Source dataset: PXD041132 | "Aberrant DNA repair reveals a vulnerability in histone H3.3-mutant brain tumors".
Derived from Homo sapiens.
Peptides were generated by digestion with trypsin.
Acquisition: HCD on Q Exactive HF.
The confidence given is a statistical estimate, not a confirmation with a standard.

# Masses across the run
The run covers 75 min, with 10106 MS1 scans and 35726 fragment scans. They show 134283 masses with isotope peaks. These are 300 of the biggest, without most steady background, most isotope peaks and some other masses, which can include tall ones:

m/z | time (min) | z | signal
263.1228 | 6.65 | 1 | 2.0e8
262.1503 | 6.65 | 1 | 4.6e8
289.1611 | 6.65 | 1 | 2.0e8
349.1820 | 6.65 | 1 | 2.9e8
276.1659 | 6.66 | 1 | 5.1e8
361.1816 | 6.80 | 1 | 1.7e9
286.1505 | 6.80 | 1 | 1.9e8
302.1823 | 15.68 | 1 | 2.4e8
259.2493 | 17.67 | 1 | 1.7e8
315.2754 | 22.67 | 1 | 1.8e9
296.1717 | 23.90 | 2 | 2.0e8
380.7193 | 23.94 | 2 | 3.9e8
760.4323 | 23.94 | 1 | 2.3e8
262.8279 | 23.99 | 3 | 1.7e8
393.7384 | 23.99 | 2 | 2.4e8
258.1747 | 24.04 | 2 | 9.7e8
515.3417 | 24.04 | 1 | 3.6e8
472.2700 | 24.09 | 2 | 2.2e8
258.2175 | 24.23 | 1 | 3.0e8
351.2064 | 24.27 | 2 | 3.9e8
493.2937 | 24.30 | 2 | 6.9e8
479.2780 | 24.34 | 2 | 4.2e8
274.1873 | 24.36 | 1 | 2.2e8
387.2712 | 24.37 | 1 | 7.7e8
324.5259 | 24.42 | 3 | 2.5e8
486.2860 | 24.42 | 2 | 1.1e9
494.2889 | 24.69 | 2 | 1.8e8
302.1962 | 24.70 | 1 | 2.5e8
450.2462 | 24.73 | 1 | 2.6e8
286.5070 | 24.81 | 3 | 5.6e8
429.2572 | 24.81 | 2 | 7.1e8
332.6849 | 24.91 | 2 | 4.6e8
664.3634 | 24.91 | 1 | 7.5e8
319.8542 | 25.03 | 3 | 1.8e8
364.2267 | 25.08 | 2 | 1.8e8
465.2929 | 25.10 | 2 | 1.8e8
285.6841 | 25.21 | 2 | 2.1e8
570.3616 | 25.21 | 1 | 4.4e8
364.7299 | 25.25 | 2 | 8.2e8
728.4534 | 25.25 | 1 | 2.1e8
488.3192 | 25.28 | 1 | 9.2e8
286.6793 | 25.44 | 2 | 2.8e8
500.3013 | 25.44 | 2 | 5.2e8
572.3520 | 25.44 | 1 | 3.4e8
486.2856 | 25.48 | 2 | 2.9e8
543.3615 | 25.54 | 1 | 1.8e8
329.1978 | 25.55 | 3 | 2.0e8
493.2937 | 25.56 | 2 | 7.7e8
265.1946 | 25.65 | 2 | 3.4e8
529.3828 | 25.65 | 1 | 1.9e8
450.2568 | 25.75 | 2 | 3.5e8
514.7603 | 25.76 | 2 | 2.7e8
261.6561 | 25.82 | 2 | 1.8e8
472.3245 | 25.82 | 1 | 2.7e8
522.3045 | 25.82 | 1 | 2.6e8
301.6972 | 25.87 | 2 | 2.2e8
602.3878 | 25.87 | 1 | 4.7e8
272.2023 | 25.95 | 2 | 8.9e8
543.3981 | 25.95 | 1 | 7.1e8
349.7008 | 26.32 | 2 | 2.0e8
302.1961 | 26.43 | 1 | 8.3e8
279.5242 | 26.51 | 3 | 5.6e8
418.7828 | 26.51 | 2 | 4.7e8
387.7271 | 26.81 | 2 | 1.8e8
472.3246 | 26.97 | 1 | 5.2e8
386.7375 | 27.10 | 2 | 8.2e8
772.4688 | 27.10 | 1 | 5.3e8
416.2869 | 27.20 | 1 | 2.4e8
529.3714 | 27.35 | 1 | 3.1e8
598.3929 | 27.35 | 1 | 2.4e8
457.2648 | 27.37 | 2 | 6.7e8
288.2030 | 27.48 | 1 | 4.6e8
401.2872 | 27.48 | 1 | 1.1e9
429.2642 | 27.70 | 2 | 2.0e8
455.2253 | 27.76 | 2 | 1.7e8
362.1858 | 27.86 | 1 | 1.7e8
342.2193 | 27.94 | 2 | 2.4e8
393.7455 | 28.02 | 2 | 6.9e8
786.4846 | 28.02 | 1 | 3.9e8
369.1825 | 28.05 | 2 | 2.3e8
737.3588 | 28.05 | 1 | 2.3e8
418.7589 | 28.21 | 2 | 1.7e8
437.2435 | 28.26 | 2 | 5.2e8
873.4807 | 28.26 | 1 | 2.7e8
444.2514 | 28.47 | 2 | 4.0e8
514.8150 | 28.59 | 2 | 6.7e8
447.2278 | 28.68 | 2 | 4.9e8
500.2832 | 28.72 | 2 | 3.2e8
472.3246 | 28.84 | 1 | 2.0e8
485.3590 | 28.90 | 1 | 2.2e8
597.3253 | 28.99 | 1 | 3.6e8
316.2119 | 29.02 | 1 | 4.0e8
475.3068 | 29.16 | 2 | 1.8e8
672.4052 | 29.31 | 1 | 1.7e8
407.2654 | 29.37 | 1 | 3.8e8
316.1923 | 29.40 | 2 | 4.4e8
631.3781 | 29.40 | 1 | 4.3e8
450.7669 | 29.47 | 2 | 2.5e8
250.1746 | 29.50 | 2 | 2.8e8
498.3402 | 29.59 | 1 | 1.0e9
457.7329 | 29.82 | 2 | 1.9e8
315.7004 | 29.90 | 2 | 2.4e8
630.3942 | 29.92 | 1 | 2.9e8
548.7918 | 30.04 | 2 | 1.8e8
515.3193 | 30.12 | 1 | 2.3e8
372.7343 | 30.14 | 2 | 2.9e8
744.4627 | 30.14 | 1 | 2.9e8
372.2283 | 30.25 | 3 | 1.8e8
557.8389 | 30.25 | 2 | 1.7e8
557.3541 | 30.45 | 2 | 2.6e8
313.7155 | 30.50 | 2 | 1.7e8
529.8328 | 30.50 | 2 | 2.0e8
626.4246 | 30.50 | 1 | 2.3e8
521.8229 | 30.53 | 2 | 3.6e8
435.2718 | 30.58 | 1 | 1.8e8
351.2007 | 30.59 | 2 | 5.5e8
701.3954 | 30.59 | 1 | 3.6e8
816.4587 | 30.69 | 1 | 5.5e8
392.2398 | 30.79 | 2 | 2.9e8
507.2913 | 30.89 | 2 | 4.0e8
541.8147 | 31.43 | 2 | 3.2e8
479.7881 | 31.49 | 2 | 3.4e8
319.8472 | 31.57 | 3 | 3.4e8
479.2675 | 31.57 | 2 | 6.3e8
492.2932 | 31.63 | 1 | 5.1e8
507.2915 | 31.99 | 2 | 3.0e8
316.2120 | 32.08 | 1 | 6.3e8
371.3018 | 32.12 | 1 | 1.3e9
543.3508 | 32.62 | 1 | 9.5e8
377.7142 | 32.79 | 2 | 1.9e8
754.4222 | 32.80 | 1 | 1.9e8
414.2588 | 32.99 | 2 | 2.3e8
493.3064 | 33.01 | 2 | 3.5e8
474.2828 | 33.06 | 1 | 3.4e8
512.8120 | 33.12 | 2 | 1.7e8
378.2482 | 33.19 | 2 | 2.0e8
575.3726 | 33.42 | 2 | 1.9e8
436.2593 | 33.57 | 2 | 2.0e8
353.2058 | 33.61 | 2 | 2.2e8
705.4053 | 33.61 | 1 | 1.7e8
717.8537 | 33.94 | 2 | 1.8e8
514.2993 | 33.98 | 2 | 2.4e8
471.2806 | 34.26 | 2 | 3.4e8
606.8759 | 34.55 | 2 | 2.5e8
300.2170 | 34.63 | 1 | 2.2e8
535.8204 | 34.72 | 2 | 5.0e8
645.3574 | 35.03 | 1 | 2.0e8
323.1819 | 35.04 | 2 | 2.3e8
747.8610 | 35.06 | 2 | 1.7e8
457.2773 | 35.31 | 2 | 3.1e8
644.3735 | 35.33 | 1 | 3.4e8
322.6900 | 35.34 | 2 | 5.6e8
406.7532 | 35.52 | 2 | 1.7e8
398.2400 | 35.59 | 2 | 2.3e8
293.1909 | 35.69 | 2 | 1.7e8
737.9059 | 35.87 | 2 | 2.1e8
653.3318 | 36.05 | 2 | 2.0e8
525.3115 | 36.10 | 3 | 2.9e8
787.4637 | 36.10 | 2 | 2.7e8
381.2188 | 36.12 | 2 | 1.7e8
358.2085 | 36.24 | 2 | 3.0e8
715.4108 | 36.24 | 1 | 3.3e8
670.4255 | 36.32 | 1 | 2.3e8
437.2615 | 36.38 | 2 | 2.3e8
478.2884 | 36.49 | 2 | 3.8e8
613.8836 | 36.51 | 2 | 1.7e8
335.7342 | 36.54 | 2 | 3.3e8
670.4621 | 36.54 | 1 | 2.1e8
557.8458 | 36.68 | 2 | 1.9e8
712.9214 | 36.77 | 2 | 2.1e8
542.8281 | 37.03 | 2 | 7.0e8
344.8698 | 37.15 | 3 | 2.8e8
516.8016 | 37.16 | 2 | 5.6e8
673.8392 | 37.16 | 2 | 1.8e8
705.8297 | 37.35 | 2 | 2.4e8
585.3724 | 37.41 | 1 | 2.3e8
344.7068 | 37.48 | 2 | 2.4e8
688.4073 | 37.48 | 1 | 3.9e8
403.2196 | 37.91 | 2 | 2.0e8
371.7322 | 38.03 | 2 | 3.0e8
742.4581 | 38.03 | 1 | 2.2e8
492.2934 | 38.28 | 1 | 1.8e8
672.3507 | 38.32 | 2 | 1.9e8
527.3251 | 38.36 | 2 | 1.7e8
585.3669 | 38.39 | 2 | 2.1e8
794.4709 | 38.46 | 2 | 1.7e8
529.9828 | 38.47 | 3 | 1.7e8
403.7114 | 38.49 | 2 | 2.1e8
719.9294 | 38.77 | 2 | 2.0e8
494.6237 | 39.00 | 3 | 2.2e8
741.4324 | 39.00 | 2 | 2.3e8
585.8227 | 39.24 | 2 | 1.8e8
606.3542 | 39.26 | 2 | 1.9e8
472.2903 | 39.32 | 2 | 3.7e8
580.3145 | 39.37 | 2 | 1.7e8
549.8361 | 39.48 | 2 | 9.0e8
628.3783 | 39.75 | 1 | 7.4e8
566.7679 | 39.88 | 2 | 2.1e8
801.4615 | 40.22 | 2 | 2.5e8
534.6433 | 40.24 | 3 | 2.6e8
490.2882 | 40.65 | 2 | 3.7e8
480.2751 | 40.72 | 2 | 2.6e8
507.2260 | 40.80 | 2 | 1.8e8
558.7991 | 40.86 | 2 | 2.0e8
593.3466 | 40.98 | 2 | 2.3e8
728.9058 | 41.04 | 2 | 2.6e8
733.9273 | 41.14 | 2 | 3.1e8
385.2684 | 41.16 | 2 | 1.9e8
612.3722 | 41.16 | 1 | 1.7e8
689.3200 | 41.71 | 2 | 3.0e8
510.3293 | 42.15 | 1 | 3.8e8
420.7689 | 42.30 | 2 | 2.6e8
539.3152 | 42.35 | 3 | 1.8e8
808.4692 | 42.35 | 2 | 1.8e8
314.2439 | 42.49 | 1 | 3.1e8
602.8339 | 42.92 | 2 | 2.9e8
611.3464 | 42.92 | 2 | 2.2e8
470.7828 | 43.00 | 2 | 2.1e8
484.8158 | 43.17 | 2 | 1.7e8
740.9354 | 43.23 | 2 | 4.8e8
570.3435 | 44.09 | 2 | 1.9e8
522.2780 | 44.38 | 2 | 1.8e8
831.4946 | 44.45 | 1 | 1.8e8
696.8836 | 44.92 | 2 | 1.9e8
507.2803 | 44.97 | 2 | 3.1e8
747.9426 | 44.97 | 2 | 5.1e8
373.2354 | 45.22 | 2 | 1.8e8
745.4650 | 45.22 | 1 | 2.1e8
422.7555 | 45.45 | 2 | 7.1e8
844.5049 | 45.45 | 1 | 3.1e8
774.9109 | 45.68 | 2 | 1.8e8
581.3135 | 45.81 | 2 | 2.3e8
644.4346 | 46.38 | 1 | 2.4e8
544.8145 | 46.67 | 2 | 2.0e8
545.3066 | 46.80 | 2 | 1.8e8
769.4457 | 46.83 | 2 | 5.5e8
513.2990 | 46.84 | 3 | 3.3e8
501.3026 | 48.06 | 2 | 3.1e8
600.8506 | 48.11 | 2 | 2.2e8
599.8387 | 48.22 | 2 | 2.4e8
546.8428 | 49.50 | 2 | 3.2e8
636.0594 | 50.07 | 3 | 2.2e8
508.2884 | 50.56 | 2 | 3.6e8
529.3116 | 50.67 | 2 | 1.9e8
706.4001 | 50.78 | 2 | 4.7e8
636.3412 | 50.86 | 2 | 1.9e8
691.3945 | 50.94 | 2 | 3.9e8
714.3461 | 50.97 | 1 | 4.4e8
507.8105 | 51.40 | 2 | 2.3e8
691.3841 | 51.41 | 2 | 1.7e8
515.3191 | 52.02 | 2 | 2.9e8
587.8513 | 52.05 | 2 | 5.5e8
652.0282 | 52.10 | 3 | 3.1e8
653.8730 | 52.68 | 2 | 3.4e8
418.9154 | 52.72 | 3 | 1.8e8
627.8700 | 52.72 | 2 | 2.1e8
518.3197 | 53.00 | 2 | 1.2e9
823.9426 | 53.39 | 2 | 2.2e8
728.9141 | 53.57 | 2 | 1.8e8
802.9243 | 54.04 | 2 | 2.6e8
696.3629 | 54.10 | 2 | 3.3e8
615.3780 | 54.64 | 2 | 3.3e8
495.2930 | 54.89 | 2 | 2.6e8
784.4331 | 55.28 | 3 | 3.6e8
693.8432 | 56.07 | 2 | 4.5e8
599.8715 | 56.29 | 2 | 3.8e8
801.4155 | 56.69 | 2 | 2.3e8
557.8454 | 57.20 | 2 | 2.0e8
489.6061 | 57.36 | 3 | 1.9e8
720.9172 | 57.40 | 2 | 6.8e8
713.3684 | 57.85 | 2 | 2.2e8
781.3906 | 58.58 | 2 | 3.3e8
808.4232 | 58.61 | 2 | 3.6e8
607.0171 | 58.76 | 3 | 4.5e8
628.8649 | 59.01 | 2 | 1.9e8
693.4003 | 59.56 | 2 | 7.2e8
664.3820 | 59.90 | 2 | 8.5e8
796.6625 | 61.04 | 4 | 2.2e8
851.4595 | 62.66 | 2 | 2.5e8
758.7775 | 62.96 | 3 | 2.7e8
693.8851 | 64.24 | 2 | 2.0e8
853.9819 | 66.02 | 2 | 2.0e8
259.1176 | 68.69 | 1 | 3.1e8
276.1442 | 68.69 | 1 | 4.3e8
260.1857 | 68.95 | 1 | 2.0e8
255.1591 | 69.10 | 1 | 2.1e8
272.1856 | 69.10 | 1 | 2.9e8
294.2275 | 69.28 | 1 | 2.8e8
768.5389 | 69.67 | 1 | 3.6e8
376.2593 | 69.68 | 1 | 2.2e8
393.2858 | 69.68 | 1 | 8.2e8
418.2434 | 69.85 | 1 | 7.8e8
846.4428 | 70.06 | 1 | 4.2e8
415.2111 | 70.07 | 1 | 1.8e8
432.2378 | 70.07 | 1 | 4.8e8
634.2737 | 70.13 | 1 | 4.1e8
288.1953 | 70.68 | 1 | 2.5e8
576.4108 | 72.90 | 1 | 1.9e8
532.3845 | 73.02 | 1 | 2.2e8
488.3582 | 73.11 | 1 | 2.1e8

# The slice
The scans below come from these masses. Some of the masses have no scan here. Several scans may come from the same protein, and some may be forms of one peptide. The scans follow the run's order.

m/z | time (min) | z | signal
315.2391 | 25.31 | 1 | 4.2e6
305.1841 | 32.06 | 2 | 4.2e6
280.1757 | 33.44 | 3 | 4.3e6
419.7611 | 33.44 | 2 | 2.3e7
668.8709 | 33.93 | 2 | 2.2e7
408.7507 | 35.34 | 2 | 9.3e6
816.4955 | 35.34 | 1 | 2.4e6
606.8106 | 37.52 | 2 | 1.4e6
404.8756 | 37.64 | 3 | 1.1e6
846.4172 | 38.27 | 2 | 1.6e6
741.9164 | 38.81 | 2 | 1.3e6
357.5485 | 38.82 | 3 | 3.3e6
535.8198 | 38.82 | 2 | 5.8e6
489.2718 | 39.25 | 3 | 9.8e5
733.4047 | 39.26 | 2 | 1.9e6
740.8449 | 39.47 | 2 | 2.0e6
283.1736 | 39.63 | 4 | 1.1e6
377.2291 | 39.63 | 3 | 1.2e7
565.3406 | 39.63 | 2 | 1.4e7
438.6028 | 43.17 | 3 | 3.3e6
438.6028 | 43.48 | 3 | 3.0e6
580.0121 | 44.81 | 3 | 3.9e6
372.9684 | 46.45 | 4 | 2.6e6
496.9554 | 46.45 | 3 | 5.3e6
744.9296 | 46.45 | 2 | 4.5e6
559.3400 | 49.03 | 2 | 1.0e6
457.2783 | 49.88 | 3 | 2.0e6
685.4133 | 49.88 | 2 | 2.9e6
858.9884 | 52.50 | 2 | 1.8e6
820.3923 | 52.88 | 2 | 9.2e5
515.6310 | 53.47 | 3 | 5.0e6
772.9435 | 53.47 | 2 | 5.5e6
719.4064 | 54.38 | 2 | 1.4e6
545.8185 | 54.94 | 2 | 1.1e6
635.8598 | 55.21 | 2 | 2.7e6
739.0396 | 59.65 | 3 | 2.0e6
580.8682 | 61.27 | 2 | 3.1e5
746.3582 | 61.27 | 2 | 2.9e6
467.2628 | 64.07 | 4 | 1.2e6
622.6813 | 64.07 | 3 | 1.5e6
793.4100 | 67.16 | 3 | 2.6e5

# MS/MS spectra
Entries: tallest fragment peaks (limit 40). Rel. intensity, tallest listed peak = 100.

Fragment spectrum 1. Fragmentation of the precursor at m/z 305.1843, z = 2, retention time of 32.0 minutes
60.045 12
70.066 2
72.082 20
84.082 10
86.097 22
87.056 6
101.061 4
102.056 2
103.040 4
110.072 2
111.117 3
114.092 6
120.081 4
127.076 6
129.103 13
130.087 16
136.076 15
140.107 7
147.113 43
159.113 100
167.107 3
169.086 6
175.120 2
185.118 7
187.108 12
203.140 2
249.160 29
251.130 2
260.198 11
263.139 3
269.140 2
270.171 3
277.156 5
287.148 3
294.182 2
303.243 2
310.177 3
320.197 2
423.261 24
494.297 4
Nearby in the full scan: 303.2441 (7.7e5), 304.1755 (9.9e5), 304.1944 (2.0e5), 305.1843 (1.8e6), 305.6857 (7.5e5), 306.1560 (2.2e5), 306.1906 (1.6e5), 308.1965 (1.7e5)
ID: no peptide assigned

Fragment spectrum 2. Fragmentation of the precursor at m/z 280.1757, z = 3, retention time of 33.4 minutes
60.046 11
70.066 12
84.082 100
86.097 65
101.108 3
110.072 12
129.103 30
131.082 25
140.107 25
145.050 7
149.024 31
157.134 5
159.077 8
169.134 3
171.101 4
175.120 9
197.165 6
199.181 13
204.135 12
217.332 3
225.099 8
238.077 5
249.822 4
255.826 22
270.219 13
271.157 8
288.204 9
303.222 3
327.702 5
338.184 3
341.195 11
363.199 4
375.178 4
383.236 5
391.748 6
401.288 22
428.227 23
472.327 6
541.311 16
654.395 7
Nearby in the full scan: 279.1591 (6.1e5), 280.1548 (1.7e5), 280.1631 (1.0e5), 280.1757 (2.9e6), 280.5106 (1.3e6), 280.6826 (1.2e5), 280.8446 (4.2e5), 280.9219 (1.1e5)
ID: IAIISHGK
Confidence: high
Protein: Phospholipid-transporting ATPase ABCA1 (ABCA1, O95477) (or a close relative)
Peaks accounted for:
* 204.135 = y2
* 341.195 = y3
* 171.101 = y3²⁺
* 428.227 = y4
* 541.311 = y5
* 271.157 = y5²⁺
* 654.395 = y6
* 327.702 = y6²⁺
* 129.103 = y1-H2O
* 157.134 = a2
* 270.219 = a3
* 338.184 = int ISH
* 60.046 = imm. S
* 84.082 = imm. K-NH3
* 86.097 = imm. L/I
* 101.108 = imm. K
* 110.072 = imm. H

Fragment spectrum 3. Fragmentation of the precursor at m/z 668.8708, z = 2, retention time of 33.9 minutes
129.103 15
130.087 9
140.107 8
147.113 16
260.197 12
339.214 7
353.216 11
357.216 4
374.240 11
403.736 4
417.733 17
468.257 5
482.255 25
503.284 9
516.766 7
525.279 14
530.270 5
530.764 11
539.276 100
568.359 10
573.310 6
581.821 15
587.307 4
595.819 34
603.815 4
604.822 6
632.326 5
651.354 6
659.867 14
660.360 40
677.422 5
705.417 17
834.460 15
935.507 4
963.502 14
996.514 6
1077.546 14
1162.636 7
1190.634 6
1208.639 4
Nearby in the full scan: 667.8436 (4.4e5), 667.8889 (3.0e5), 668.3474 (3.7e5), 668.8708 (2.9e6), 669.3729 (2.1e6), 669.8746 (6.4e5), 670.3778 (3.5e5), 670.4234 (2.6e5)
ID: RLNK(prop)HEENLK
Confidence: fairly high
Protein: Large ribosomal subunit protein uL29 (RPL35, P42766)
Peaks accounted for:
* 147.113 = y1
* 260.197 = y2
* 374.240 = y3
* 503.284 = y4
* 632.326 = y5
* 568.359 = b4
* 705.417 = b5
* 353.216 = b5²⁺
* 834.460 = b6
* 417.733 = b6²⁺
* 963.502 = b7
* 482.255 = b7²⁺
* 1077.546 = b8
* 539.276 = b8²⁺
* 1190.634 = b9
* 595.819 = b9²⁺
* 129.103 = y1-H2O
* 130.087 = y1-NH3
* 357.216 = y3-NH3
* 468.257 = y7-H2O²⁺
* 525.279 = y8-H2O²⁺
* 581.821 = y9-H2O²⁺
* 530.270 = b8-H2O²⁺
* 530.764 = b8-NH3²⁺
* 587.307 = b9-NH3²⁺
* 677.422 = a5
* 935.507 = a7
* 1162.636 = a9
* 659.867 = parent-H2O²⁺
* 660.360 = parent-NH3²⁺

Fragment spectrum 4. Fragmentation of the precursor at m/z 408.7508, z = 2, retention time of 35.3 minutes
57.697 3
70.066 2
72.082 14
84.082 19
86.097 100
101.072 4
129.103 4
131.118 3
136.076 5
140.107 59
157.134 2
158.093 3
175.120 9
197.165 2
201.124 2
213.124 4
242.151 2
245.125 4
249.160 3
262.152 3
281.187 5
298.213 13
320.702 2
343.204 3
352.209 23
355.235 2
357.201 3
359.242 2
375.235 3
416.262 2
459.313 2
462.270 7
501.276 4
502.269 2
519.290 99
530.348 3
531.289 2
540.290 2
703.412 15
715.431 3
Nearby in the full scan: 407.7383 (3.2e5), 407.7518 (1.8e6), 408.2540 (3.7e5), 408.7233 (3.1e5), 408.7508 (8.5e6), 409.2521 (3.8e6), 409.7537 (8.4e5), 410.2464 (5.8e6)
ID: LK(prop)GSLSR
Confidence: fairly high
Protein: NADH dehydrogenase [ubiquinone] flavoprotein 1, mitochondrial (NDUFV1, P49821)
Peaks accounted for:
* 175.120 = y1
* 262.152 = y2
* 375.235 = y3
* 462.270 = y4
* 519.290 = y5
* 703.412 = y6
* 352.209 = y6²⁺
* 298.213 = b2
* 355.235 = b3
* 158.093 = y1-NH3
* 245.125 = y2-NH3
* 501.276 = y5-H2O
* 502.269 = y5-NH3
* 343.204 = y6-H2O²⁺
* 281.187 = b2-NH3
* 213.124 = b4-NH3²⁺
* 201.124 = int SL
* 242.151 = int K(prop)G
* 86.097 = imm. L/I

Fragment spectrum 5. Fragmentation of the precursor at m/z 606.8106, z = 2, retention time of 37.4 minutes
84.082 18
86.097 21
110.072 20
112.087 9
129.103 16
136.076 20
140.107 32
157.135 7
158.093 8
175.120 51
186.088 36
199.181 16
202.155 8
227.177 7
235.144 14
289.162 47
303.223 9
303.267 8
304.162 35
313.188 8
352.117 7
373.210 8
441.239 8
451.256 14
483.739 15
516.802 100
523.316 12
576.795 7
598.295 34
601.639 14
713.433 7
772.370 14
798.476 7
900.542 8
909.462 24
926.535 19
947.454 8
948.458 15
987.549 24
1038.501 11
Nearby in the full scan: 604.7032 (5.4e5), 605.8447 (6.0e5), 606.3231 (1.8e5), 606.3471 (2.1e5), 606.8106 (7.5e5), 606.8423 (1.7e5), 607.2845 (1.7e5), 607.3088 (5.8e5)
ID: HFRPELEER
Confidence: fairly high
Protein: NADH dehydrogenase [ubiquinone] flavoprotein 1, mitochondrial (NDUFV1, P49821)
Peaks accounted for:
* 175.120 = y1
* 304.162 = y2
* 441.239 = b3
* 909.462 = b7
* 1038.501 = b8
* 158.093 = y1-NH3
* 598.295 = parent-NH3²⁺
* 86.097 = imm. L/I
* 110.072 = imm. H
* 112.087 = imm. R-NH3

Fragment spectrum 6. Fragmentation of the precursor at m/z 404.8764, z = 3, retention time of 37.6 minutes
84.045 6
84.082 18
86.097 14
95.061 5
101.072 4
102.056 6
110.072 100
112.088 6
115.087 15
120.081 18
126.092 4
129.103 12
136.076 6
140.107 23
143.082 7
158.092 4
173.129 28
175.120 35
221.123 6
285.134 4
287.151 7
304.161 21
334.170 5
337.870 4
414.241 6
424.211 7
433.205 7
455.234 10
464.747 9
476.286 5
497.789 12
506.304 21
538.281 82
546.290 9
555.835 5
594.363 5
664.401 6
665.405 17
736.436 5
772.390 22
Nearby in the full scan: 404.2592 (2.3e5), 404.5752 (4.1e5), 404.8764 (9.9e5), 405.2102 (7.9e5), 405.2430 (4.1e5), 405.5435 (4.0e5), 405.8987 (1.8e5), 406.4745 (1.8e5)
ID: HFRPELEER
Confidence: high
Protein: NADH dehydrogenase [ubiquinone] flavoprotein 1, mitochondrial (NDUFV1, P49821)
Peaks accounted for:
* 175.120 = y1
* 304.161 = y2
* 433.205 = y3
* 546.290 = y4
* 772.390 = y6
* 464.747 = y7²⁺
* 285.134 = b2
* 221.123 = b3²⁺
* 334.170 = b5²⁺
* 455.234 = b7²⁺
* 158.092 = y1-NH3
* 424.211 = b3-NH3
* 84.045 = imm. E-H2O
* 86.097 = imm. L/I
* 102.056 = imm. E
* 110.072 = imm. H
* 112.088 = imm. R-NH3
* 120.081 = imm. F

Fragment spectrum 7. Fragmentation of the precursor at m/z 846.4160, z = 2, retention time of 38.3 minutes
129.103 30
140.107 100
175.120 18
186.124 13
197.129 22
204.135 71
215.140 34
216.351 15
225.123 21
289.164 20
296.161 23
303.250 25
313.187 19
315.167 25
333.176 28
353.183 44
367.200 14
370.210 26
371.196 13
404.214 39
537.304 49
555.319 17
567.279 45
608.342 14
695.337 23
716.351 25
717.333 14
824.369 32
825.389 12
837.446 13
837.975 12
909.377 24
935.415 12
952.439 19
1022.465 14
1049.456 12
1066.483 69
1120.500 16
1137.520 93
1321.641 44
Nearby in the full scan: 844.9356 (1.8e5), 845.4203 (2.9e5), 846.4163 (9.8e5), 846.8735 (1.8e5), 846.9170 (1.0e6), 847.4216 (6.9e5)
ID: ELQK(prop)ANQEQYAEGK
Confidence: fairly high
Protein: Mortality factor 4-like protein 1 (MORF4L1, Q9UBU8)
Peaks accounted for:
* 204.135 = y2
* 333.176 = y3
* 404.214 = y4
* 567.279 = y5
* 695.337 = y6
* 952.439 = y8
* 1066.483 = y9
* 1137.520 = y10
* 1321.641 = y11
* 371.196 = b3
* 555.319 = b4
* 129.103 = y1-H2O
* 186.124 = y2-H2O
* 315.167 = y3-H2O
* 935.415 = y8-NH3
* 1049.456 = y9-NH3
* 1120.500 = y10-NH3
* 716.351 = y12-H2O²⁺
* 225.123 = b2-H2O
* 353.183 = b3-H2O
* 537.304 = b4-H2O
* 608.342 = b5-H2O
* 215.140 = a2
* 313.187 = int QK(prop)
* 370.210 = int K(prop)AN

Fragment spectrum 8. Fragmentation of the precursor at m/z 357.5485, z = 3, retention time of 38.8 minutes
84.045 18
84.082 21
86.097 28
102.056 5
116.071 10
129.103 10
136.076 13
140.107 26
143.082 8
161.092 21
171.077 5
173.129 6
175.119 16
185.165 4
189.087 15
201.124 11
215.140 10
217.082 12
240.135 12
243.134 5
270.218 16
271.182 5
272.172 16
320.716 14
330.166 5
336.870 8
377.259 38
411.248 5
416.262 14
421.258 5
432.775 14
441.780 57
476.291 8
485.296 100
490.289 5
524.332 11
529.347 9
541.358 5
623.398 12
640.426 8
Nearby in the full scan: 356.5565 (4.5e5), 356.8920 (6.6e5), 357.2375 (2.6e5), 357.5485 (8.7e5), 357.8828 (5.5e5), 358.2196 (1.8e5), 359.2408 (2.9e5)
ID: TSEIVLRPR
Confidence: high
Protein: DNA damage-binding protein 2 (DDB2, Q92466)
Peaks accounted for:
* 175.119 = y1
* 272.172 = y2
* 541.358 = y4
* 271.182 = y4²⁺
* 640.426 = y5
* 320.716 = y5²⁺
* 377.259 = y6²⁺
* 441.780 = y7²⁺
* 485.296 = y8²⁺
* 189.087 = b2
* 411.248 = y3-NH3
* 524.332 = y4-NH3
* 623.398 = y5-NH3
* 432.775 = y7-H2O²⁺
* 476.291 = y8-H2O²⁺
* 171.077 = b2-H2O
* 161.092 = a2
* 215.140 = int EI-CO
* 217.082 = int SE
* 243.134 = int EI
* 330.166 = int SEI
* 84.045 = imm. E-H2O
* 86.097 = imm. L/I
* 102.056 = imm. E

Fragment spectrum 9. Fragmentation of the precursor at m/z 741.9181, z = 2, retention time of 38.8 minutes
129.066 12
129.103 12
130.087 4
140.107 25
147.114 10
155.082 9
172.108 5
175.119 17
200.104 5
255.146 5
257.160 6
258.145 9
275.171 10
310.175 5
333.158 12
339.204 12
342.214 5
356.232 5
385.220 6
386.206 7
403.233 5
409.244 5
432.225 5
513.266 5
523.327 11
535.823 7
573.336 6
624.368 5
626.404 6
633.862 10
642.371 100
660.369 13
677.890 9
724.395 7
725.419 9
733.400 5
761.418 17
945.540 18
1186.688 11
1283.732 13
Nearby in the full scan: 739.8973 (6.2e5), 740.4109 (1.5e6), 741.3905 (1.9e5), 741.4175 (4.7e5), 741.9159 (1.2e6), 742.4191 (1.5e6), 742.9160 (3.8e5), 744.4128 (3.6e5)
ID: GAAPGK(prop)K(prop)TSGLQQK
Confidence: fairly high
Protein: Mortality factor 4-like protein 1 (MORF4L1, Q9UBU8)
Peaks accounted for:
* 147.114 = y1
* 275.171 = y2
* 403.233 = y3
* 573.336 = y5
* 660.369 = y6
* 761.418 = y7
* 945.540 = y8
* 1186.688 = y10
* 1283.732 = y11
* 642.371 = y11²⁺
* 677.890 = y12²⁺
* 129.066 = b2
* 200.104 = b3
* 129.103 = y1-H2O
* 130.087 = y1-NH3
* 257.160 = y2-H2O
* 258.145 = y2-NH3
* 385.220 = y3-H2O
* 386.206 = y3-NH3
* 633.862 = y11-NH3²⁺
* 172.108 = a3
* 155.082 = int PG
* 339.204 = int PGK(prop)
* 523.327 = int PGK(prop)K(prop)

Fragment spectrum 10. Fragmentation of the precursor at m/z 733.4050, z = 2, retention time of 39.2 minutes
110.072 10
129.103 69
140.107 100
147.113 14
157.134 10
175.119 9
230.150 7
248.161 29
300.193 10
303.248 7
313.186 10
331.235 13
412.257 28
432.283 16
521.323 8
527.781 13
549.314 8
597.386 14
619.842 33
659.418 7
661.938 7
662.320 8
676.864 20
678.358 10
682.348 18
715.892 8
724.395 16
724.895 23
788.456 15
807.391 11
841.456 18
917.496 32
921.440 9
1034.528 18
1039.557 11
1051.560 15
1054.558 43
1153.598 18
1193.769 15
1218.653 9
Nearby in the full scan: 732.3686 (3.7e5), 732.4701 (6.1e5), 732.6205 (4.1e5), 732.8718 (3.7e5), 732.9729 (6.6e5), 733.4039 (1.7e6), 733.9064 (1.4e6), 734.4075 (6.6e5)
ID: LNK(prop)HEENLK(prop)TK
Confidence: fairly high
Protein: Large ribosomal subunit protein uL29 (RPL35, P42766)
Peaks accounted for:
* 147.113 = y1
* 248.161 = y2
* 432.283 = y3
* 788.456 = y6
* 917.496 = y7
* 1054.558 = y8
* 527.781 = y8²⁺
* 619.842 = y9²⁺
* 676.864 = y10²⁺
* 412.257 = b3
* 549.314 = b4
* 678.358 = b5
* 921.440 = b7
* 1034.528 = b8
* 1218.653 = b9
* 129.103 = y1-H2O
* 230.150 = y2-H2O
* 521.323 = a4
* 724.395 = parent-H2O²⁺
* 724.895 = parent-NH3²⁺
* 110.072 = imm. H

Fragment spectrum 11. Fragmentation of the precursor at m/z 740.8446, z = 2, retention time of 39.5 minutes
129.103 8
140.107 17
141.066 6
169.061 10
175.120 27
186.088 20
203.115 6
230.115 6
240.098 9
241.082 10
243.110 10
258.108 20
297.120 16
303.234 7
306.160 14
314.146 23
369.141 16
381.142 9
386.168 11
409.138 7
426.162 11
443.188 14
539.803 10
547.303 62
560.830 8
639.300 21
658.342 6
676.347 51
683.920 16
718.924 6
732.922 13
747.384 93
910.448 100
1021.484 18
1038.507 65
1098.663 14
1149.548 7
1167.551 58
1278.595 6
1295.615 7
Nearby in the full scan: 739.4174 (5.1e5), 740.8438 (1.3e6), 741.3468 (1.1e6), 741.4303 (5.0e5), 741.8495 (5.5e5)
ID: ANQEQYAEGK(prop)MR
Confidence: fairly high
Protein: Mortality factor 4-like protein 1 (MORF4L1, Q9UBU8)
Peaks accounted for:
* 175.120 = y1
* 306.160 = y2
* 547.303 = y4
* 676.347 = y5
* 747.384 = y6
* 910.448 = y7
* 1038.507 = y8
* 1167.551 = y9
* 1295.615 = y10
* 186.088 = b2
* 314.146 = b3
* 443.188 = b4
* 658.342 = y5-H2O
* 1021.484 = y8-NH3
* 1149.548 = y9-H2O
* 639.300 = y10-H2O²⁺
* 169.061 = b2-NH3
* 297.120 = b3-NH3
* 426.162 = b4-NH3
* 230.115 = int QE-CO
* 240.098 = int QE-H2O
* 243.110 = int NQ
* 258.108 = int QE
* 386.168 = int QEQ

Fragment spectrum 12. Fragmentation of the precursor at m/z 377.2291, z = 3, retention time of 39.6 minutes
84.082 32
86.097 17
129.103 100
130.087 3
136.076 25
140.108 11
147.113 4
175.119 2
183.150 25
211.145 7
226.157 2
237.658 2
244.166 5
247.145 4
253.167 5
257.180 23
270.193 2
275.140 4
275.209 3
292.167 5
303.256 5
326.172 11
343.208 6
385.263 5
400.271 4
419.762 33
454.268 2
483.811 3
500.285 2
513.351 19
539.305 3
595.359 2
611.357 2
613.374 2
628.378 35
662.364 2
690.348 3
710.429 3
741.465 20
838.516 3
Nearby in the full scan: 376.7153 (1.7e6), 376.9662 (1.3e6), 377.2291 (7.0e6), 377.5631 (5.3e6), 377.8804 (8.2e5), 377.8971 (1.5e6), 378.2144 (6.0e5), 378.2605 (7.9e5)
ID: YKPLDLRPK
Confidence: high
Protein: Large ribosomal subunit protein uL29 (RPL35, P42766)
Peaks accounted for:
* 147.113 = y1
* 244.166 = y2
* 400.271 = y3
* 513.351 = y4
* 257.180 = y4²⁺
* 628.378 = y5
* 741.465 = y6
* 838.516 = y7
* 419.762 = y7²⁺
* 483.811 = y8²⁺
* 292.167 = b2
* 129.103 = y1-H2O
* 130.087 = y1-NH3
* 226.157 = y2-H2O
* 611.357 = y5-NH3
* 275.140 = b2-NH3
* 183.150 = int PL-CO
* 211.145 = int PL
* 270.193 = int LR
* 326.172 = int PLD
* 454.268 = int KPLD
* 595.359 = int PLDLR
* 84.082 = imm. K-NH3
* 86.097 = imm. L/I
* 136.076 = imm. Y

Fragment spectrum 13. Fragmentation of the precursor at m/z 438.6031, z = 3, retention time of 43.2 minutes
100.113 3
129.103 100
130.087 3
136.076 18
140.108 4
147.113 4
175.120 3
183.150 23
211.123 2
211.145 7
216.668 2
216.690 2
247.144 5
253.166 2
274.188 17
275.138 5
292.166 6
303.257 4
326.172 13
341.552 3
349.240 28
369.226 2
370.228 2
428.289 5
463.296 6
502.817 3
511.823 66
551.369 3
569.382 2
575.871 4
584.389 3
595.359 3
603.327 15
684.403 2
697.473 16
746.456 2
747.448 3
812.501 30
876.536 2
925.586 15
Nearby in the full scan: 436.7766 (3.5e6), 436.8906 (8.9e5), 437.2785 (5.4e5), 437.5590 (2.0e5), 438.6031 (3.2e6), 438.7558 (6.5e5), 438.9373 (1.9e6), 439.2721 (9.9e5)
Against scan 12, the neutral mass is about 184.12 Da heavier. Recurring here: scan 12's b2 and y1. Shifted by that mass, divided by the ion's charge: that scan's y2 to 428.289 (y3 here), y3 to 584.389 (y4 here), y4 to 697.473 (y5 here), y4²⁺ to 349.240 (y5²⁺ here), y5 to 812.501 (y6 here).
ID: YKPLDLRPK(prop)K
Confidence: fairly high
Protein: Large ribosomal subunit protein uL29 (RPL35, P42766)
Peaks accounted for:
* 147.113 = y1
* 428.289 = y3
* 584.389 = y4
* 697.473 = y5
* 349.240 = y5²⁺
* 812.501 = y6
* 925.586 = y7
* 463.296 = y7²⁺
* 511.823 = y8²⁺
* 341.552 = y8³⁺
* 575.871 = y9²⁺
* 292.166 = b2
* 129.103 = y1-H2O
* 130.087 = y1-NH3
* 502.817 = y8-H2O²⁺
* 275.138 = b2-NH3
* 183.150 = int PL-CO
* 211.145 = int PL
* 326.172 = int PLD
* 551.369 = int LRPK(prop)
* 595.359 = int PLDLR
* 136.076 = imm. Y

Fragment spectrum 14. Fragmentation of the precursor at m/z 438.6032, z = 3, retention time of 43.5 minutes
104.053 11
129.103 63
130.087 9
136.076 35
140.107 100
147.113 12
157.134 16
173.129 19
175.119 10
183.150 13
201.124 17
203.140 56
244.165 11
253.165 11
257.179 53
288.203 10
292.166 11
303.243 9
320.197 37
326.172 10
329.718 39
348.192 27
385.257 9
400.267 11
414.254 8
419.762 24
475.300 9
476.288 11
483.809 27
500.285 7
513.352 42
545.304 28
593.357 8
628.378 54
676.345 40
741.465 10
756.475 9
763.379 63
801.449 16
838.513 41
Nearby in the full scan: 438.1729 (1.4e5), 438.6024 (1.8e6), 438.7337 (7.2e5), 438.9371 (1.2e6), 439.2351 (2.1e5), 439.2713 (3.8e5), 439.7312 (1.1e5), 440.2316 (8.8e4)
Relative to scan 12, the neutral mass is about 184.12 Da heavier. Shared peaks include that scan's y3, y4, y4²⁺, y5, y6, y7, y7²⁺ and y8²⁺. Shifted by that mass: that scan's b2 to 476.288 (b3 here).
ID: K(prop)YKPLDLRPK
Confidence: fairly high
Protein: Large ribosomal subunit protein uL29 (RPL35, P42766)
Peaks accounted for:
* 147.113 = y1
* 244.165 = y2
* 400.267 = y3
* 513.352 = y4
* 257.179 = y4²⁺
* 628.378 = y5
* 741.465 = y6
* 838.513 = y7
* 419.762 = y7²⁺
* 483.809 = y8²⁺
* 348.192 = b2
* 476.288 = b3
* 801.449 = b6
* 129.103 = y1-H2O
* 130.087 = y1-NH3
* 475.300 = y8-NH3²⁺
* 157.134 = a1
* 320.197 = a2
* 292.166 = int YK
* 326.172 = int PLD
* 136.076 = imm. Y

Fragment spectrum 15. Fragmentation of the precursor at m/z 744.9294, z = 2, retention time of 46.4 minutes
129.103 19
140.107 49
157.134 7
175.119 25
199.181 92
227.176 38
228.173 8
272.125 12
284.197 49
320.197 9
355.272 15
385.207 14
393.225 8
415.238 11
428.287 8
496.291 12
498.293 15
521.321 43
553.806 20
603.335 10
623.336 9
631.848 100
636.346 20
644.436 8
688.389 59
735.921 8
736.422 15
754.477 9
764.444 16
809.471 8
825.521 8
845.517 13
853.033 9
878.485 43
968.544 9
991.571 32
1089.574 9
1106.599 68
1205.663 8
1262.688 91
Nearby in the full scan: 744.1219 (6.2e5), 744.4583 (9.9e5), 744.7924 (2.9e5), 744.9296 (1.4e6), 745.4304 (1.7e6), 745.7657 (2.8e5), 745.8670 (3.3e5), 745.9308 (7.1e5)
ID: IIGVDINKDKFAR
Confidence: high
Protein: Alcohol dehydrogenase class-3 (ADH5, P11766)
Peaks accounted for:
* 175.119 = y1
* 393.225 = y3
* 521.321 = y4
* 636.346 = y5
* 764.444 = y6
* 878.485 = y7
* 991.571 = y8
* 496.291 = y8²⁺
* 1106.599 = y9
* 553.806 = y9²⁺
* 1205.663 = y10
* 603.335 = y10²⁺
* 1262.688 = y11
* 631.848 = y11²⁺
* 688.389 = y12²⁺
* 227.176 = b2
* 284.197 = b3
* 498.293 = b5
* 968.544 = b9
* 1089.574 = y9-NH3
* 623.336 = y11-NH3²⁺
* 199.181 = a2
* 735.921 = parent-H2O²⁺
* 736.422 = parent-NH3²⁺
* 272.125 = int GVD
* 385.207 = int IGVD

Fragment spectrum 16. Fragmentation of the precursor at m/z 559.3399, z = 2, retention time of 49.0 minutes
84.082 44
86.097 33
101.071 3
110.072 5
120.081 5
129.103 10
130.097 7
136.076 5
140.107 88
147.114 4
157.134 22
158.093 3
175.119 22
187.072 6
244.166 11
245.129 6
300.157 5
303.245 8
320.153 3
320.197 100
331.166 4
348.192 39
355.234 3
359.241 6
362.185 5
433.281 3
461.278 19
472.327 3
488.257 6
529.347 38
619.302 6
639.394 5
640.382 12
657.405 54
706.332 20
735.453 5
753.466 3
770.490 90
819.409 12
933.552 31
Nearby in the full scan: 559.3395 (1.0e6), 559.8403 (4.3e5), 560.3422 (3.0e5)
ID: K(prop)YIQGLK(prop)R
Confidence: fairly high
Protein: Pre-mRNA-splicing factor 18 (PRPF18, Q99633)
Peaks accounted for:
* 175.119 = y1
* 359.241 = y2
* 472.327 = y3
* 529.347 = y4
* 657.405 = y5
* 770.490 = y6
* 933.552 = y7
* 348.192 = b2
* 461.278 = b3
* 158.093 = y1-NH3
* 640.382 = y5-NH3
* 753.466 = y6-NH3
* 331.166 = b2-NH3
* 157.134 = a1
* 320.197 = a2
* 433.281 = a3
* 355.234 = int GLK(prop)
* 86.097 = imm. L/I
* 101.071 = imm. Q
* 136.076 = imm. Y

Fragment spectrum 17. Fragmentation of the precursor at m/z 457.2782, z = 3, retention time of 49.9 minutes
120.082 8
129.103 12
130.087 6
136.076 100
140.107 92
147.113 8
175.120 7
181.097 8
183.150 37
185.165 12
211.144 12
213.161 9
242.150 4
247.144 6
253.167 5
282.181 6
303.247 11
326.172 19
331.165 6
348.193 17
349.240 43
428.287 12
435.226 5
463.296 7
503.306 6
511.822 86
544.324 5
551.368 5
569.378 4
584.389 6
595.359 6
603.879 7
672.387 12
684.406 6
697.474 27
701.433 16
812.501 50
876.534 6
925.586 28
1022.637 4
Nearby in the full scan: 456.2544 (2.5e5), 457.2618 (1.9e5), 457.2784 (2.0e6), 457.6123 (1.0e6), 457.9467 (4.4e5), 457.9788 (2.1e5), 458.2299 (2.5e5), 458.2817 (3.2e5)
Compared with scan 13, the neutral mass is about 56.03 Da heavier. Recurring here: that scan's y3, y4, y5, y5²⁺, y6, y7, y7²⁺ and y8²⁺. Shifted by that mass, divided by the ion's charge: that scan's b2 to 348.193, y9²⁺ to 603.879.
ID: YK(prop)PLDLRPK(prop)K
Confidence: fairly high
Protein: Large ribosomal subunit protein uL29 (RPL35, P42766)
Peaks accounted for:
* 147.113 = y1
* 428.287 = y3
* 584.389 = y4
* 697.474 = y5
* 349.240 = y5²⁺
* 812.501 = y6
* 925.586 = y7
* 463.296 = y7²⁺
* 1022.637 = y8
* 511.822 = y8²⁺
* 603.879 = y9²⁺
* 348.193 = b2
* 129.103 = y1-H2O
* 130.087 = y1-NH3
* 503.306 = y8-NH3²⁺
* 331.165 = b2-NH3
* 183.150 = int PL-CO
* 211.144 = int PL
* 282.181 = int K(prop)P
* 326.172 = int PLD
* 551.368 = int LRPK(prop)
* 595.359 = int PLDLR
* 136.076 = imm. Y

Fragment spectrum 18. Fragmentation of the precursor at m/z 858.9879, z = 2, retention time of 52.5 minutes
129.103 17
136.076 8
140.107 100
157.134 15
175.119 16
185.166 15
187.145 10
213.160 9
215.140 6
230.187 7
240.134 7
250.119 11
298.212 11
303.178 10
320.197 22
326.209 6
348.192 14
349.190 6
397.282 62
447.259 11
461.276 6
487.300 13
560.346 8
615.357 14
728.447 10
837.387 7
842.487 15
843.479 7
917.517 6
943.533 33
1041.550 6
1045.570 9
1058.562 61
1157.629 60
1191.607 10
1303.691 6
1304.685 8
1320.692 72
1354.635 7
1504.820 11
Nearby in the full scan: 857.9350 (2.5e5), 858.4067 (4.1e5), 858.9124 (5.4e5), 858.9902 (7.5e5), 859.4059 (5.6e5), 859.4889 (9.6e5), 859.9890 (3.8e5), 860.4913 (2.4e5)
ID: VLK(prop)YVDTNLQK(prop)QR
Confidence: fairly high
Protein: Mortality factor 4-like protein 1 (MORF4L1, Q9UBU8)
Peaks accounted for:
* 175.119 = y1
* 303.178 = y2
* 487.300 = y3
* 615.357 = y4
* 728.447 = y5
* 842.487 = y6
* 943.533 = y7
* 1058.562 = y8
* 1157.629 = y9
* 1320.692 = y10
* 1504.820 = y11
* 213.160 = b2
* 397.282 = b3
* 560.346 = b4
* 185.166 = a2
* 298.212 = int LK(prop)
* 320.197 = int K(prop)Y-CO
* 348.192 = int K(prop)Y
* 447.259 = int K(prop)YV
* 461.276 = int LK(prop)Y
* 136.076 = imm. Y

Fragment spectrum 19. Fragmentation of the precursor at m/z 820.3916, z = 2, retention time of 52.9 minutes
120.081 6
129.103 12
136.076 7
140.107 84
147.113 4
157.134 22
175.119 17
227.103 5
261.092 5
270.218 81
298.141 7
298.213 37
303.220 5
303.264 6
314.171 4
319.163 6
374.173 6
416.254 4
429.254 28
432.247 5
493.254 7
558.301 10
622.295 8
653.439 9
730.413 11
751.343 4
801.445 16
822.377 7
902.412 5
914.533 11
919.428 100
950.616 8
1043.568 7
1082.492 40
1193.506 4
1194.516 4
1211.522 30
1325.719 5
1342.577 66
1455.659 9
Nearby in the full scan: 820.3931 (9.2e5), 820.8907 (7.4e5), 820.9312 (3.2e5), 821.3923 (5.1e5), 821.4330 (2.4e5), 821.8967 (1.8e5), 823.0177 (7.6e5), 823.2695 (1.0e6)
ID: K(prop)LMEYPAEENGFR
Confidence: fairly high
Protein: Autophagy protein 5 (ATG5, Q9H1Y0)
Peaks accounted for:
* 175.119 = y1
* 493.254 = y4
* 622.295 = y5
* 751.343 = y6
* 822.377 = y7
* 919.428 = y8
* 1082.492 = y9
* 1342.577 = y11
* 1455.659 = y12
* 298.213 = b2
* 429.254 = b3
* 558.301 = b4
* 1194.516 = y10-NH3
* 157.134 = a1
* 270.218 = a2
* 261.092 = int ME
* 298.141 = int PAE
* 374.173 = int LME
* 120.081 = imm. F
* 136.076 = imm. Y

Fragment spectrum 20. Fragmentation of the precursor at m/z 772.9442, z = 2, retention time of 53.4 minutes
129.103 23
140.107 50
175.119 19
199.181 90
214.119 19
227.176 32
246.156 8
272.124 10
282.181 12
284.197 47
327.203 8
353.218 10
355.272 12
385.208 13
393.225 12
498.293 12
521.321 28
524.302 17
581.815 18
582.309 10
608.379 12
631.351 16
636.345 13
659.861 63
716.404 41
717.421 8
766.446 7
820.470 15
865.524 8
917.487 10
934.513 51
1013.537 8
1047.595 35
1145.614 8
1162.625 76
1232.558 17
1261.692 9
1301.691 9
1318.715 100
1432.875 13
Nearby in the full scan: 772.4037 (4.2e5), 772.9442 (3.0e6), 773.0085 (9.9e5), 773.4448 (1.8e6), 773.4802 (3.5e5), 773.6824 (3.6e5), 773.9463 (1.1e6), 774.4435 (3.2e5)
Compared with scan 15, this peptide measures about 56.03 Da heavier. The peaks in common include that scan's b2, b3, b5, y1, y3, y4 and y5. Moved by the same mass, divided by the ion's charge: scan 15's y6 to 820.470, y7 to 934.513, y8 to 1047.595, y8²⁺ to 524.302, y9 to 1162.625.
ID: IIGVDINK(prop)DKFAR
Confidence: fairly high
Protein: Alcohol dehydrogenase class-3 (ADH5, P11766)
Peaks accounted for:
* 175.119 = y1
* 246.156 = y2
* 393.225 = y3
* 521.321 = y4
* 636.345 = y5
* 820.470 = y6
* 934.513 = y7
* 1047.595 = y8
* 524.302 = y8²⁺
* 1162.625 = y9
* 581.815 = y9²⁺
* 1261.692 = y10
* 631.351 = y10²⁺
* 1318.715 = y11
* 659.861 = y11²⁺
* 716.404 = y12²⁺
* 227.176 = b2
* 284.197 = b3
* 498.293 = b5
* 917.487 = y7-NH3
* 1301.691 = y11-NH3
* 199.181 = a2
* 272.124 = int GVD
* 385.208 = int IGVD

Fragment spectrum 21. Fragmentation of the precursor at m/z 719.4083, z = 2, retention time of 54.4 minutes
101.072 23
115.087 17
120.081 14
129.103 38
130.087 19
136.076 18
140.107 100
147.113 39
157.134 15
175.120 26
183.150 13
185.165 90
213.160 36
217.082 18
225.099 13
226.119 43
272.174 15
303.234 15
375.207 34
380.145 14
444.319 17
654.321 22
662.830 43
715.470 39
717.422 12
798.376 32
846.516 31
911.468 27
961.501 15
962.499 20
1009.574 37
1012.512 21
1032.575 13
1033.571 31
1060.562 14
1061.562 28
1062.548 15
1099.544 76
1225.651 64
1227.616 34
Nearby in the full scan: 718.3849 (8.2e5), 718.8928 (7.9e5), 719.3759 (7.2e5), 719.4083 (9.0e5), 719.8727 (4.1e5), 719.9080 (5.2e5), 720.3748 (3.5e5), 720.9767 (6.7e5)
ID: LVSEYMSK(prop)K(prop)IK
Confidence: fairly high
Protein: Alcohol dehydrogenase class-3 (ADH5, P11766)
Peaks accounted for:
* 147.113 = y1
* 444.319 = y3
* 715.470 = y5
* 846.516 = y6
* 1009.574 = y7
* 1225.651 = y9
* 213.160 = b2
* 129.103 = y1-H2O
* 130.087 = y1-NH3
* 185.165 = a2
* 380.145 = int SEY
* 136.076 = imm. Y

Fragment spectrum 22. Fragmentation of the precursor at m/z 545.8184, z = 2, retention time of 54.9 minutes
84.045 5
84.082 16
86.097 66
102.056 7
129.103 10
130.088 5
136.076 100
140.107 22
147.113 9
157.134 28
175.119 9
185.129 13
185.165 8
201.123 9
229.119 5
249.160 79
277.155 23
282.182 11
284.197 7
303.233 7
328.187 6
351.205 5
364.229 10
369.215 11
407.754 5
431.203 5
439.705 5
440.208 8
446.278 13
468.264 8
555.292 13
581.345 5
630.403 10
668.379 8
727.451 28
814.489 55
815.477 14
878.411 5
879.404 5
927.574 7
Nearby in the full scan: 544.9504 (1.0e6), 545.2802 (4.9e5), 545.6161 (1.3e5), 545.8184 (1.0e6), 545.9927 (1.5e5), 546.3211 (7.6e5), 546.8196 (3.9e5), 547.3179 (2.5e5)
ID: YLSPK(prop)WIK
Confidence: fairly high
Protein: Eukaryotic initiation factor 4A-II (EIF4A2, Q14240)
Peaks accounted for:
* 147.113 = y1
* 446.278 = y3
* 630.403 = y4
* 727.451 = y5
* 364.229 = y5²⁺
* 814.489 = y6
* 927.574 = y7
* 277.155 = b2
* 129.103 = y1-H2O
* 130.088 = y1-NH3
* 249.160 = a2
* 201.123 = int LS
* 282.182 = int PK(prop)
* 351.205 = int SPK(prop)-H2O
* 369.215 = int SPK(prop)
* 468.264 = int PK(prop)W
* 555.292 = int SPK(prop)W
* 581.345 = int PK(prop)WI
* 84.082 = imm. K-NH3
* 86.097 = imm. L/I
* 136.076 = imm. Y

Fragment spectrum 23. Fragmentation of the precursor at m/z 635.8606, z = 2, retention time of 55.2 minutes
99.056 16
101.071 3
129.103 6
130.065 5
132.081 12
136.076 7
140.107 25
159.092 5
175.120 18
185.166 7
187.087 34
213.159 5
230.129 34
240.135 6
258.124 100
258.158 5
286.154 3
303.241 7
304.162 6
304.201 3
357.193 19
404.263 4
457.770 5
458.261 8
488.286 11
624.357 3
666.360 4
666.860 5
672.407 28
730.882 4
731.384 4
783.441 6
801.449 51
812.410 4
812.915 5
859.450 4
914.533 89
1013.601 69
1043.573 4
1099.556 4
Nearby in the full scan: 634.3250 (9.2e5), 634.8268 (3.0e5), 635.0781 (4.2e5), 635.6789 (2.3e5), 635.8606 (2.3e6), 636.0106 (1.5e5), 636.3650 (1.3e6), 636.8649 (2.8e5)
ID: AWVLEK(prop)K(prop)ER
Confidence: fairly high
Protein: 18S rRNA (guanine-N(7))-methyltransferase (BUD23, O43709)
Peaks accounted for:
* 175.120 = y1
* 304.162 = y2
* 488.286 = y3
* 672.407 = y4
* 801.449 = y5
* 914.533 = y6
* 457.770 = y6²⁺
* 1013.601 = y7
* 258.124 = b2
* 357.193 = b3
* 783.441 = b6
* 286.154 = y2-H2O
* 230.129 = a2
* 185.166 = int VL-CO
* 213.159 = int VL
* 159.092 = imm. W

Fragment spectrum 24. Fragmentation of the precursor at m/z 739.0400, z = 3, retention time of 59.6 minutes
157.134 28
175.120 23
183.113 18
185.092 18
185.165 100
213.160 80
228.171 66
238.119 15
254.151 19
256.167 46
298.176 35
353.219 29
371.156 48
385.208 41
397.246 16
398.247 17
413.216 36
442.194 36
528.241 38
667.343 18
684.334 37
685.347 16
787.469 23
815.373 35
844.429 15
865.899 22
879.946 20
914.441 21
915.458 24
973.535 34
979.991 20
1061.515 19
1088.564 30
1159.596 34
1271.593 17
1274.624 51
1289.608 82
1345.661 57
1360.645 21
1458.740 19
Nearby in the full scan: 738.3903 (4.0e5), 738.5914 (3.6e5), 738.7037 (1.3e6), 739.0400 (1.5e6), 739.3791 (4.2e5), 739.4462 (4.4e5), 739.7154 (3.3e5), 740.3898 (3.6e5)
ID: K(prop)AEAAASALADADADLEERLK via the M+1 peak
Confidence: low
Protein: Charged multivesicular body protein 2a (CHMP2A, O43633), if the peptide is right
Peaks accounted for:
* 787.469 = y6
* 973.535 = y8
* 1088.564 = y9
* 1159.596 = y10
* 1274.624 = y11
* 1345.661 = y12
* 1458.740 = y13
* 844.429 = y16²⁺
* 879.946 = y17²⁺
* 915.458 = y18²⁺
* 979.991 = y19²⁺
* 256.167 = b2
* 385.208 = b3
* 685.347 = b7
* 667.343 = b7-H2O
* 157.134 = a1
* 228.171 = a2

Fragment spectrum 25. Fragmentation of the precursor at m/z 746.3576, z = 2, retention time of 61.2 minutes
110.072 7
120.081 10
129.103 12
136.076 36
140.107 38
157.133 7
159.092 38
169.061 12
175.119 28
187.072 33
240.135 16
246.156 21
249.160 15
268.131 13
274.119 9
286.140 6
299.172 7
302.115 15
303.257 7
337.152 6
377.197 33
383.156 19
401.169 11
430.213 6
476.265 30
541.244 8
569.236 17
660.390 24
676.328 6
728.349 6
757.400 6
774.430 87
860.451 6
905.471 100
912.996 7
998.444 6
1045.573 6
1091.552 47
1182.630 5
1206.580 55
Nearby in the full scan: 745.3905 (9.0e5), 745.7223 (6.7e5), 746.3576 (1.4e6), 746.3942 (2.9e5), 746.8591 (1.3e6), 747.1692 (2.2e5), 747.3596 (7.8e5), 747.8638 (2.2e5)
ID: EGVDWMNK(prop)VMAR
Confidence: fairly high
Protein: NADH dehydrogenase [ubiquinone] flavoprotein 1, mitochondrial (NDUFV1, P49821)
Peaks accounted for:
* 175.119 = y1
* 246.156 = y2
* 377.197 = y3
* 476.265 = y4
* 660.390 = y5
* 774.430 = y6
* 905.471 = y7
* 1091.552 = y8
* 1206.580 = y9
* 187.072 = b2
* 286.140 = b3
* 401.169 = b4
* 757.400 = y6-NH3
* 169.061 = b2-H2O
* 268.131 = b3-H2O
* 383.156 = b4-H2O
* 569.236 = b5-H2O
* 998.444 = b8-H2O
* 274.119 = int DW-CO
* 299.172 = int NK(prop)
* 302.115 = int DW
* 430.213 = int MNK(prop)
* 159.092 = imm. W

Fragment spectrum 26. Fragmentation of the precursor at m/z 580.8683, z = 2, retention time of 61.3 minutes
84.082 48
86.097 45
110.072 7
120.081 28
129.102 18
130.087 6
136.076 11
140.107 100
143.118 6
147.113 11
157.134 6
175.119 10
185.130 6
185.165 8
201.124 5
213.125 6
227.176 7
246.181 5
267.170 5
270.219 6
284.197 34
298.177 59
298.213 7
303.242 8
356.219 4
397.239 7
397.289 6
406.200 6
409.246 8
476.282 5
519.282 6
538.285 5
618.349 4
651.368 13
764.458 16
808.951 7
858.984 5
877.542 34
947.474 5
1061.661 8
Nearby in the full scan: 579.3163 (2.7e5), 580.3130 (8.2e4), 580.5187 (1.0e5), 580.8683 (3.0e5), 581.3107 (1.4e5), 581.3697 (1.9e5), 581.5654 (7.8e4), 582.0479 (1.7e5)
ID: VK(prop)LILEYVK
Confidence: fairly high
Protein: COP9 signalosome complex subunit 6 (COPS6, Q7L5N1)
Peaks accounted for:
* 147.113 = y1
* 246.181 = y2
* 409.246 = y3
* 538.285 = y4
* 651.368 = y5
* 764.458 = y6
* 877.542 = y7
* 1061.661 = y8
* 284.197 = b2
* 129.102 = y1-H2O
* 130.087 = y1-NH3
* 267.170 = b2-NH3
* 356.219 = int ILE
* 406.200 = int LEY
* 519.282 = int ILEY
* 84.082 = imm. K-NH3
* 86.097 = imm. L/I
* 136.076 = imm. Y

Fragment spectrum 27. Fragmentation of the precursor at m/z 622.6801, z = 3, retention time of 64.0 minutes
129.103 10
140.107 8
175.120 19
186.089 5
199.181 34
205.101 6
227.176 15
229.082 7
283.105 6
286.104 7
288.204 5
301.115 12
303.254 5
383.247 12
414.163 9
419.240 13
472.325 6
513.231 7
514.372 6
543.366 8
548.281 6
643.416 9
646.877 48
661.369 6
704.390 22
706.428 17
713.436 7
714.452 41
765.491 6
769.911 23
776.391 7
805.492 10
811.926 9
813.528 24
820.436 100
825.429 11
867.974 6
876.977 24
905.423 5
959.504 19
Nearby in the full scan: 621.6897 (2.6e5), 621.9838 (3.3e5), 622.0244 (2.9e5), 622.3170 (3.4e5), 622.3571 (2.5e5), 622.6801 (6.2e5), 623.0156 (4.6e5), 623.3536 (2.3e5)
ID: ILTMDGLIEDIK(prop)HRR
Confidence: fairly high
Protein: Small ribosomal subunit protein bS21m (MRPS21, P82921)
Peaks accounted for:
* 175.120 = y1
* 765.491 = y5
* 383.247 = y5²⁺
* 646.877 = y10²⁺
* 704.390 = y11²⁺
* 769.911 = y12²⁺
* 820.436 = y13²⁺
* 876.977 = y14²⁺
* 227.176 = b2
* 811.926 = y13-NH3²⁺
* 867.974 = y14-H2O²⁺
* 199.181 = a2

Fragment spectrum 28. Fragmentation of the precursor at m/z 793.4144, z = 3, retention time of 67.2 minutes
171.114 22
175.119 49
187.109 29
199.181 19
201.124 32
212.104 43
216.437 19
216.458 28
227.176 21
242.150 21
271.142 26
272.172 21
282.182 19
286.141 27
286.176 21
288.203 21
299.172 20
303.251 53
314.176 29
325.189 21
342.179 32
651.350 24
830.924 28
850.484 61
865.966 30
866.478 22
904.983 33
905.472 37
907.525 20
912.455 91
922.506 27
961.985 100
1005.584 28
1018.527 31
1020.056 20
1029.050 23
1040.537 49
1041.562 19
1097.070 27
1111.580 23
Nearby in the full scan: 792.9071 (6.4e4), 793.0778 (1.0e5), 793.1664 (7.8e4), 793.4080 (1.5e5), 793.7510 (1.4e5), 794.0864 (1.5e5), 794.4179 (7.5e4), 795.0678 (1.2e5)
ID: GVNAIVYMIDAADREK(prop)IEASR via the M+1 peak
Confidence: low
Protein: ADP-ribosylation factor-like protein 8B (ARL8B, Q9NVJ2), if the peptide is right
Peaks accounted for:
* 175.119 = y1
* 651.350 = y11²⁺
* 830.924 = y14²⁺
* 912.455 = y15²⁺
* 961.985 = y16²⁺
* 1018.527 = y17²⁺
* 271.142 = b3
* 342.179 = b4
* 299.172 = int NAI

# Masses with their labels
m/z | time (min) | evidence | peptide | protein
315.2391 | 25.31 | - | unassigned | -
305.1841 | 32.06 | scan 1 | unassigned | -
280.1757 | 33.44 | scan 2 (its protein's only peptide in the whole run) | IAIISHGK | ABCA1 (or a close relative) (rests on one peptide)
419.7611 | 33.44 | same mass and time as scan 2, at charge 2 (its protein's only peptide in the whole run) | IAIISHGK | ABCA1 (or a close relative) (rests on one peptide)
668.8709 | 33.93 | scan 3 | RLNK(prop)HEENLK | RPL35
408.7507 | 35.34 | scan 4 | LK(prop)GSLSR | NDUFV1
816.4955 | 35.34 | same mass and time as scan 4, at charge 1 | LK(prop)GSLSR | NDUFV1
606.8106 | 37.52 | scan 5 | HFRPELEER | NDUFV1
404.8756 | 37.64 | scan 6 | HFRPELEER | NDUFV1
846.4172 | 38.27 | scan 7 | ELQK(prop)ANQEQYAEGK | MORF4L1
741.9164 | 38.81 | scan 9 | GAAPGK(prop)K(prop)TSGLQQK | MORF4L1
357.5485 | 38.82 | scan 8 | TSEIVLRPR | DDB2
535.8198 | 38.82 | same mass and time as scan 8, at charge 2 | TSEIVLRPR | DDB2
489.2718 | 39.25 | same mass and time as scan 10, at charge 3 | LNK(prop)HEENLK(prop)TK | RPL35
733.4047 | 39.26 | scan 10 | LNK(prop)HEENLK(prop)TK | RPL35
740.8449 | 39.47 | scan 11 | ANQEQYAEGK(prop)MR | MORF4L1
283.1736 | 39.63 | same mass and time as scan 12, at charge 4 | YKPLDLRPK | RPL35
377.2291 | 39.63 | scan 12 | YKPLDLRPK | RPL35
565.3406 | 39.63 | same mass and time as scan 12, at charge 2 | YKPLDLRPK | RPL35
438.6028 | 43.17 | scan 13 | YKPLDLRPK(prop)K | RPL35
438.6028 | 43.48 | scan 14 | K(prop)YKPLDLRPK | RPL35
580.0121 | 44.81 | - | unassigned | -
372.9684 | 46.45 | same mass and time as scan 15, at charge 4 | IIGVDINKDKFAR | ADH5
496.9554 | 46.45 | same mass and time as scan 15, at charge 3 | IIGVDINKDKFAR | ADH5
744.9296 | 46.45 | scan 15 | IIGVDINKDKFAR | ADH5
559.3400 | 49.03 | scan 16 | K(prop)YIQGLK(prop)R | PRPF18
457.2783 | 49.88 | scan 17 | YK(prop)PLDLRPK(prop)K | RPL35
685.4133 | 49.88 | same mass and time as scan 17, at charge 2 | YK(prop)PLDLRPK(prop)K | RPL35
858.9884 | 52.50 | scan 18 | VLK(prop)YVDTNLQK(prop)QR | MORF4L1
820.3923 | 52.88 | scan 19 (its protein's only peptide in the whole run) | K(prop)LMEYPAEENGFR | ATG5 (rests on one peptide)
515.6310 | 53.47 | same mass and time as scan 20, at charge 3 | IIGVDINK(prop)DKFAR | ADH5
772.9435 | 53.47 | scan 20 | IIGVDINK(prop)DKFAR | ADH5
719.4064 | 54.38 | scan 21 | LVSEYMSK(prop)K(prop)IK | ADH5
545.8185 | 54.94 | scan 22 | YLSPK(prop)WIK | EIF4A2
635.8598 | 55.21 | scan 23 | AWVLEK(prop)K(prop)ER | BUD23
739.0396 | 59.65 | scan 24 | K(prop)AEAAASALADADADLEERLK via the M+1 peak (only a guess) | CHMP2A, if the peptide is right
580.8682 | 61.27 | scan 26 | VK(prop)LILEYVK | COPS6
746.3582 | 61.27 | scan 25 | EGVDWMNK(prop)VMAR | NDUFV1
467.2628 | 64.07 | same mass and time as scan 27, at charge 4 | ILTMDGLIEDIK(prop)HRR | MRPS21
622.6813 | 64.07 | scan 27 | ILTMDGLIEDIK(prop)HRR | MRPS21
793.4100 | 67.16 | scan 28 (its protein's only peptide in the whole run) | GVNAIVYMIDAADREK(prop)IEASR via the M+1 peak (only a guess) | ARL8B, if the peptide is right (rests on one peptide)

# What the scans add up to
- Scans 3, 10, 12, 13, 14 and 17: 5 peptides of Large ribosomal subunit protein uL29 (RPL35, P42766). These scans cover residues 77-87 and 94-105 of its 123 residues.
- Scans 4, 5, 6 and 25: 3 peptides of NADH dehydrogenase [ubiquinone] flavoprotein 1, mitochondrial (NDUFV1, P49821). These scans cover residues 53-59, 387-398 and 441-449 of its 464 residues.
- Scans 7, 9, 11 and 18: 4 peptides of Mortality factor 4-like protein 1 (MORF4L1, Q9UBU8). These scans cover residues 101-143 of its 362 residues.
- Scans 15, 20 and 21: 2 peptides of Alcohol dehydrogenase class-3 (ADH5, P11766). These scans cover residues 219-231 and 331-341 of its 374 residues.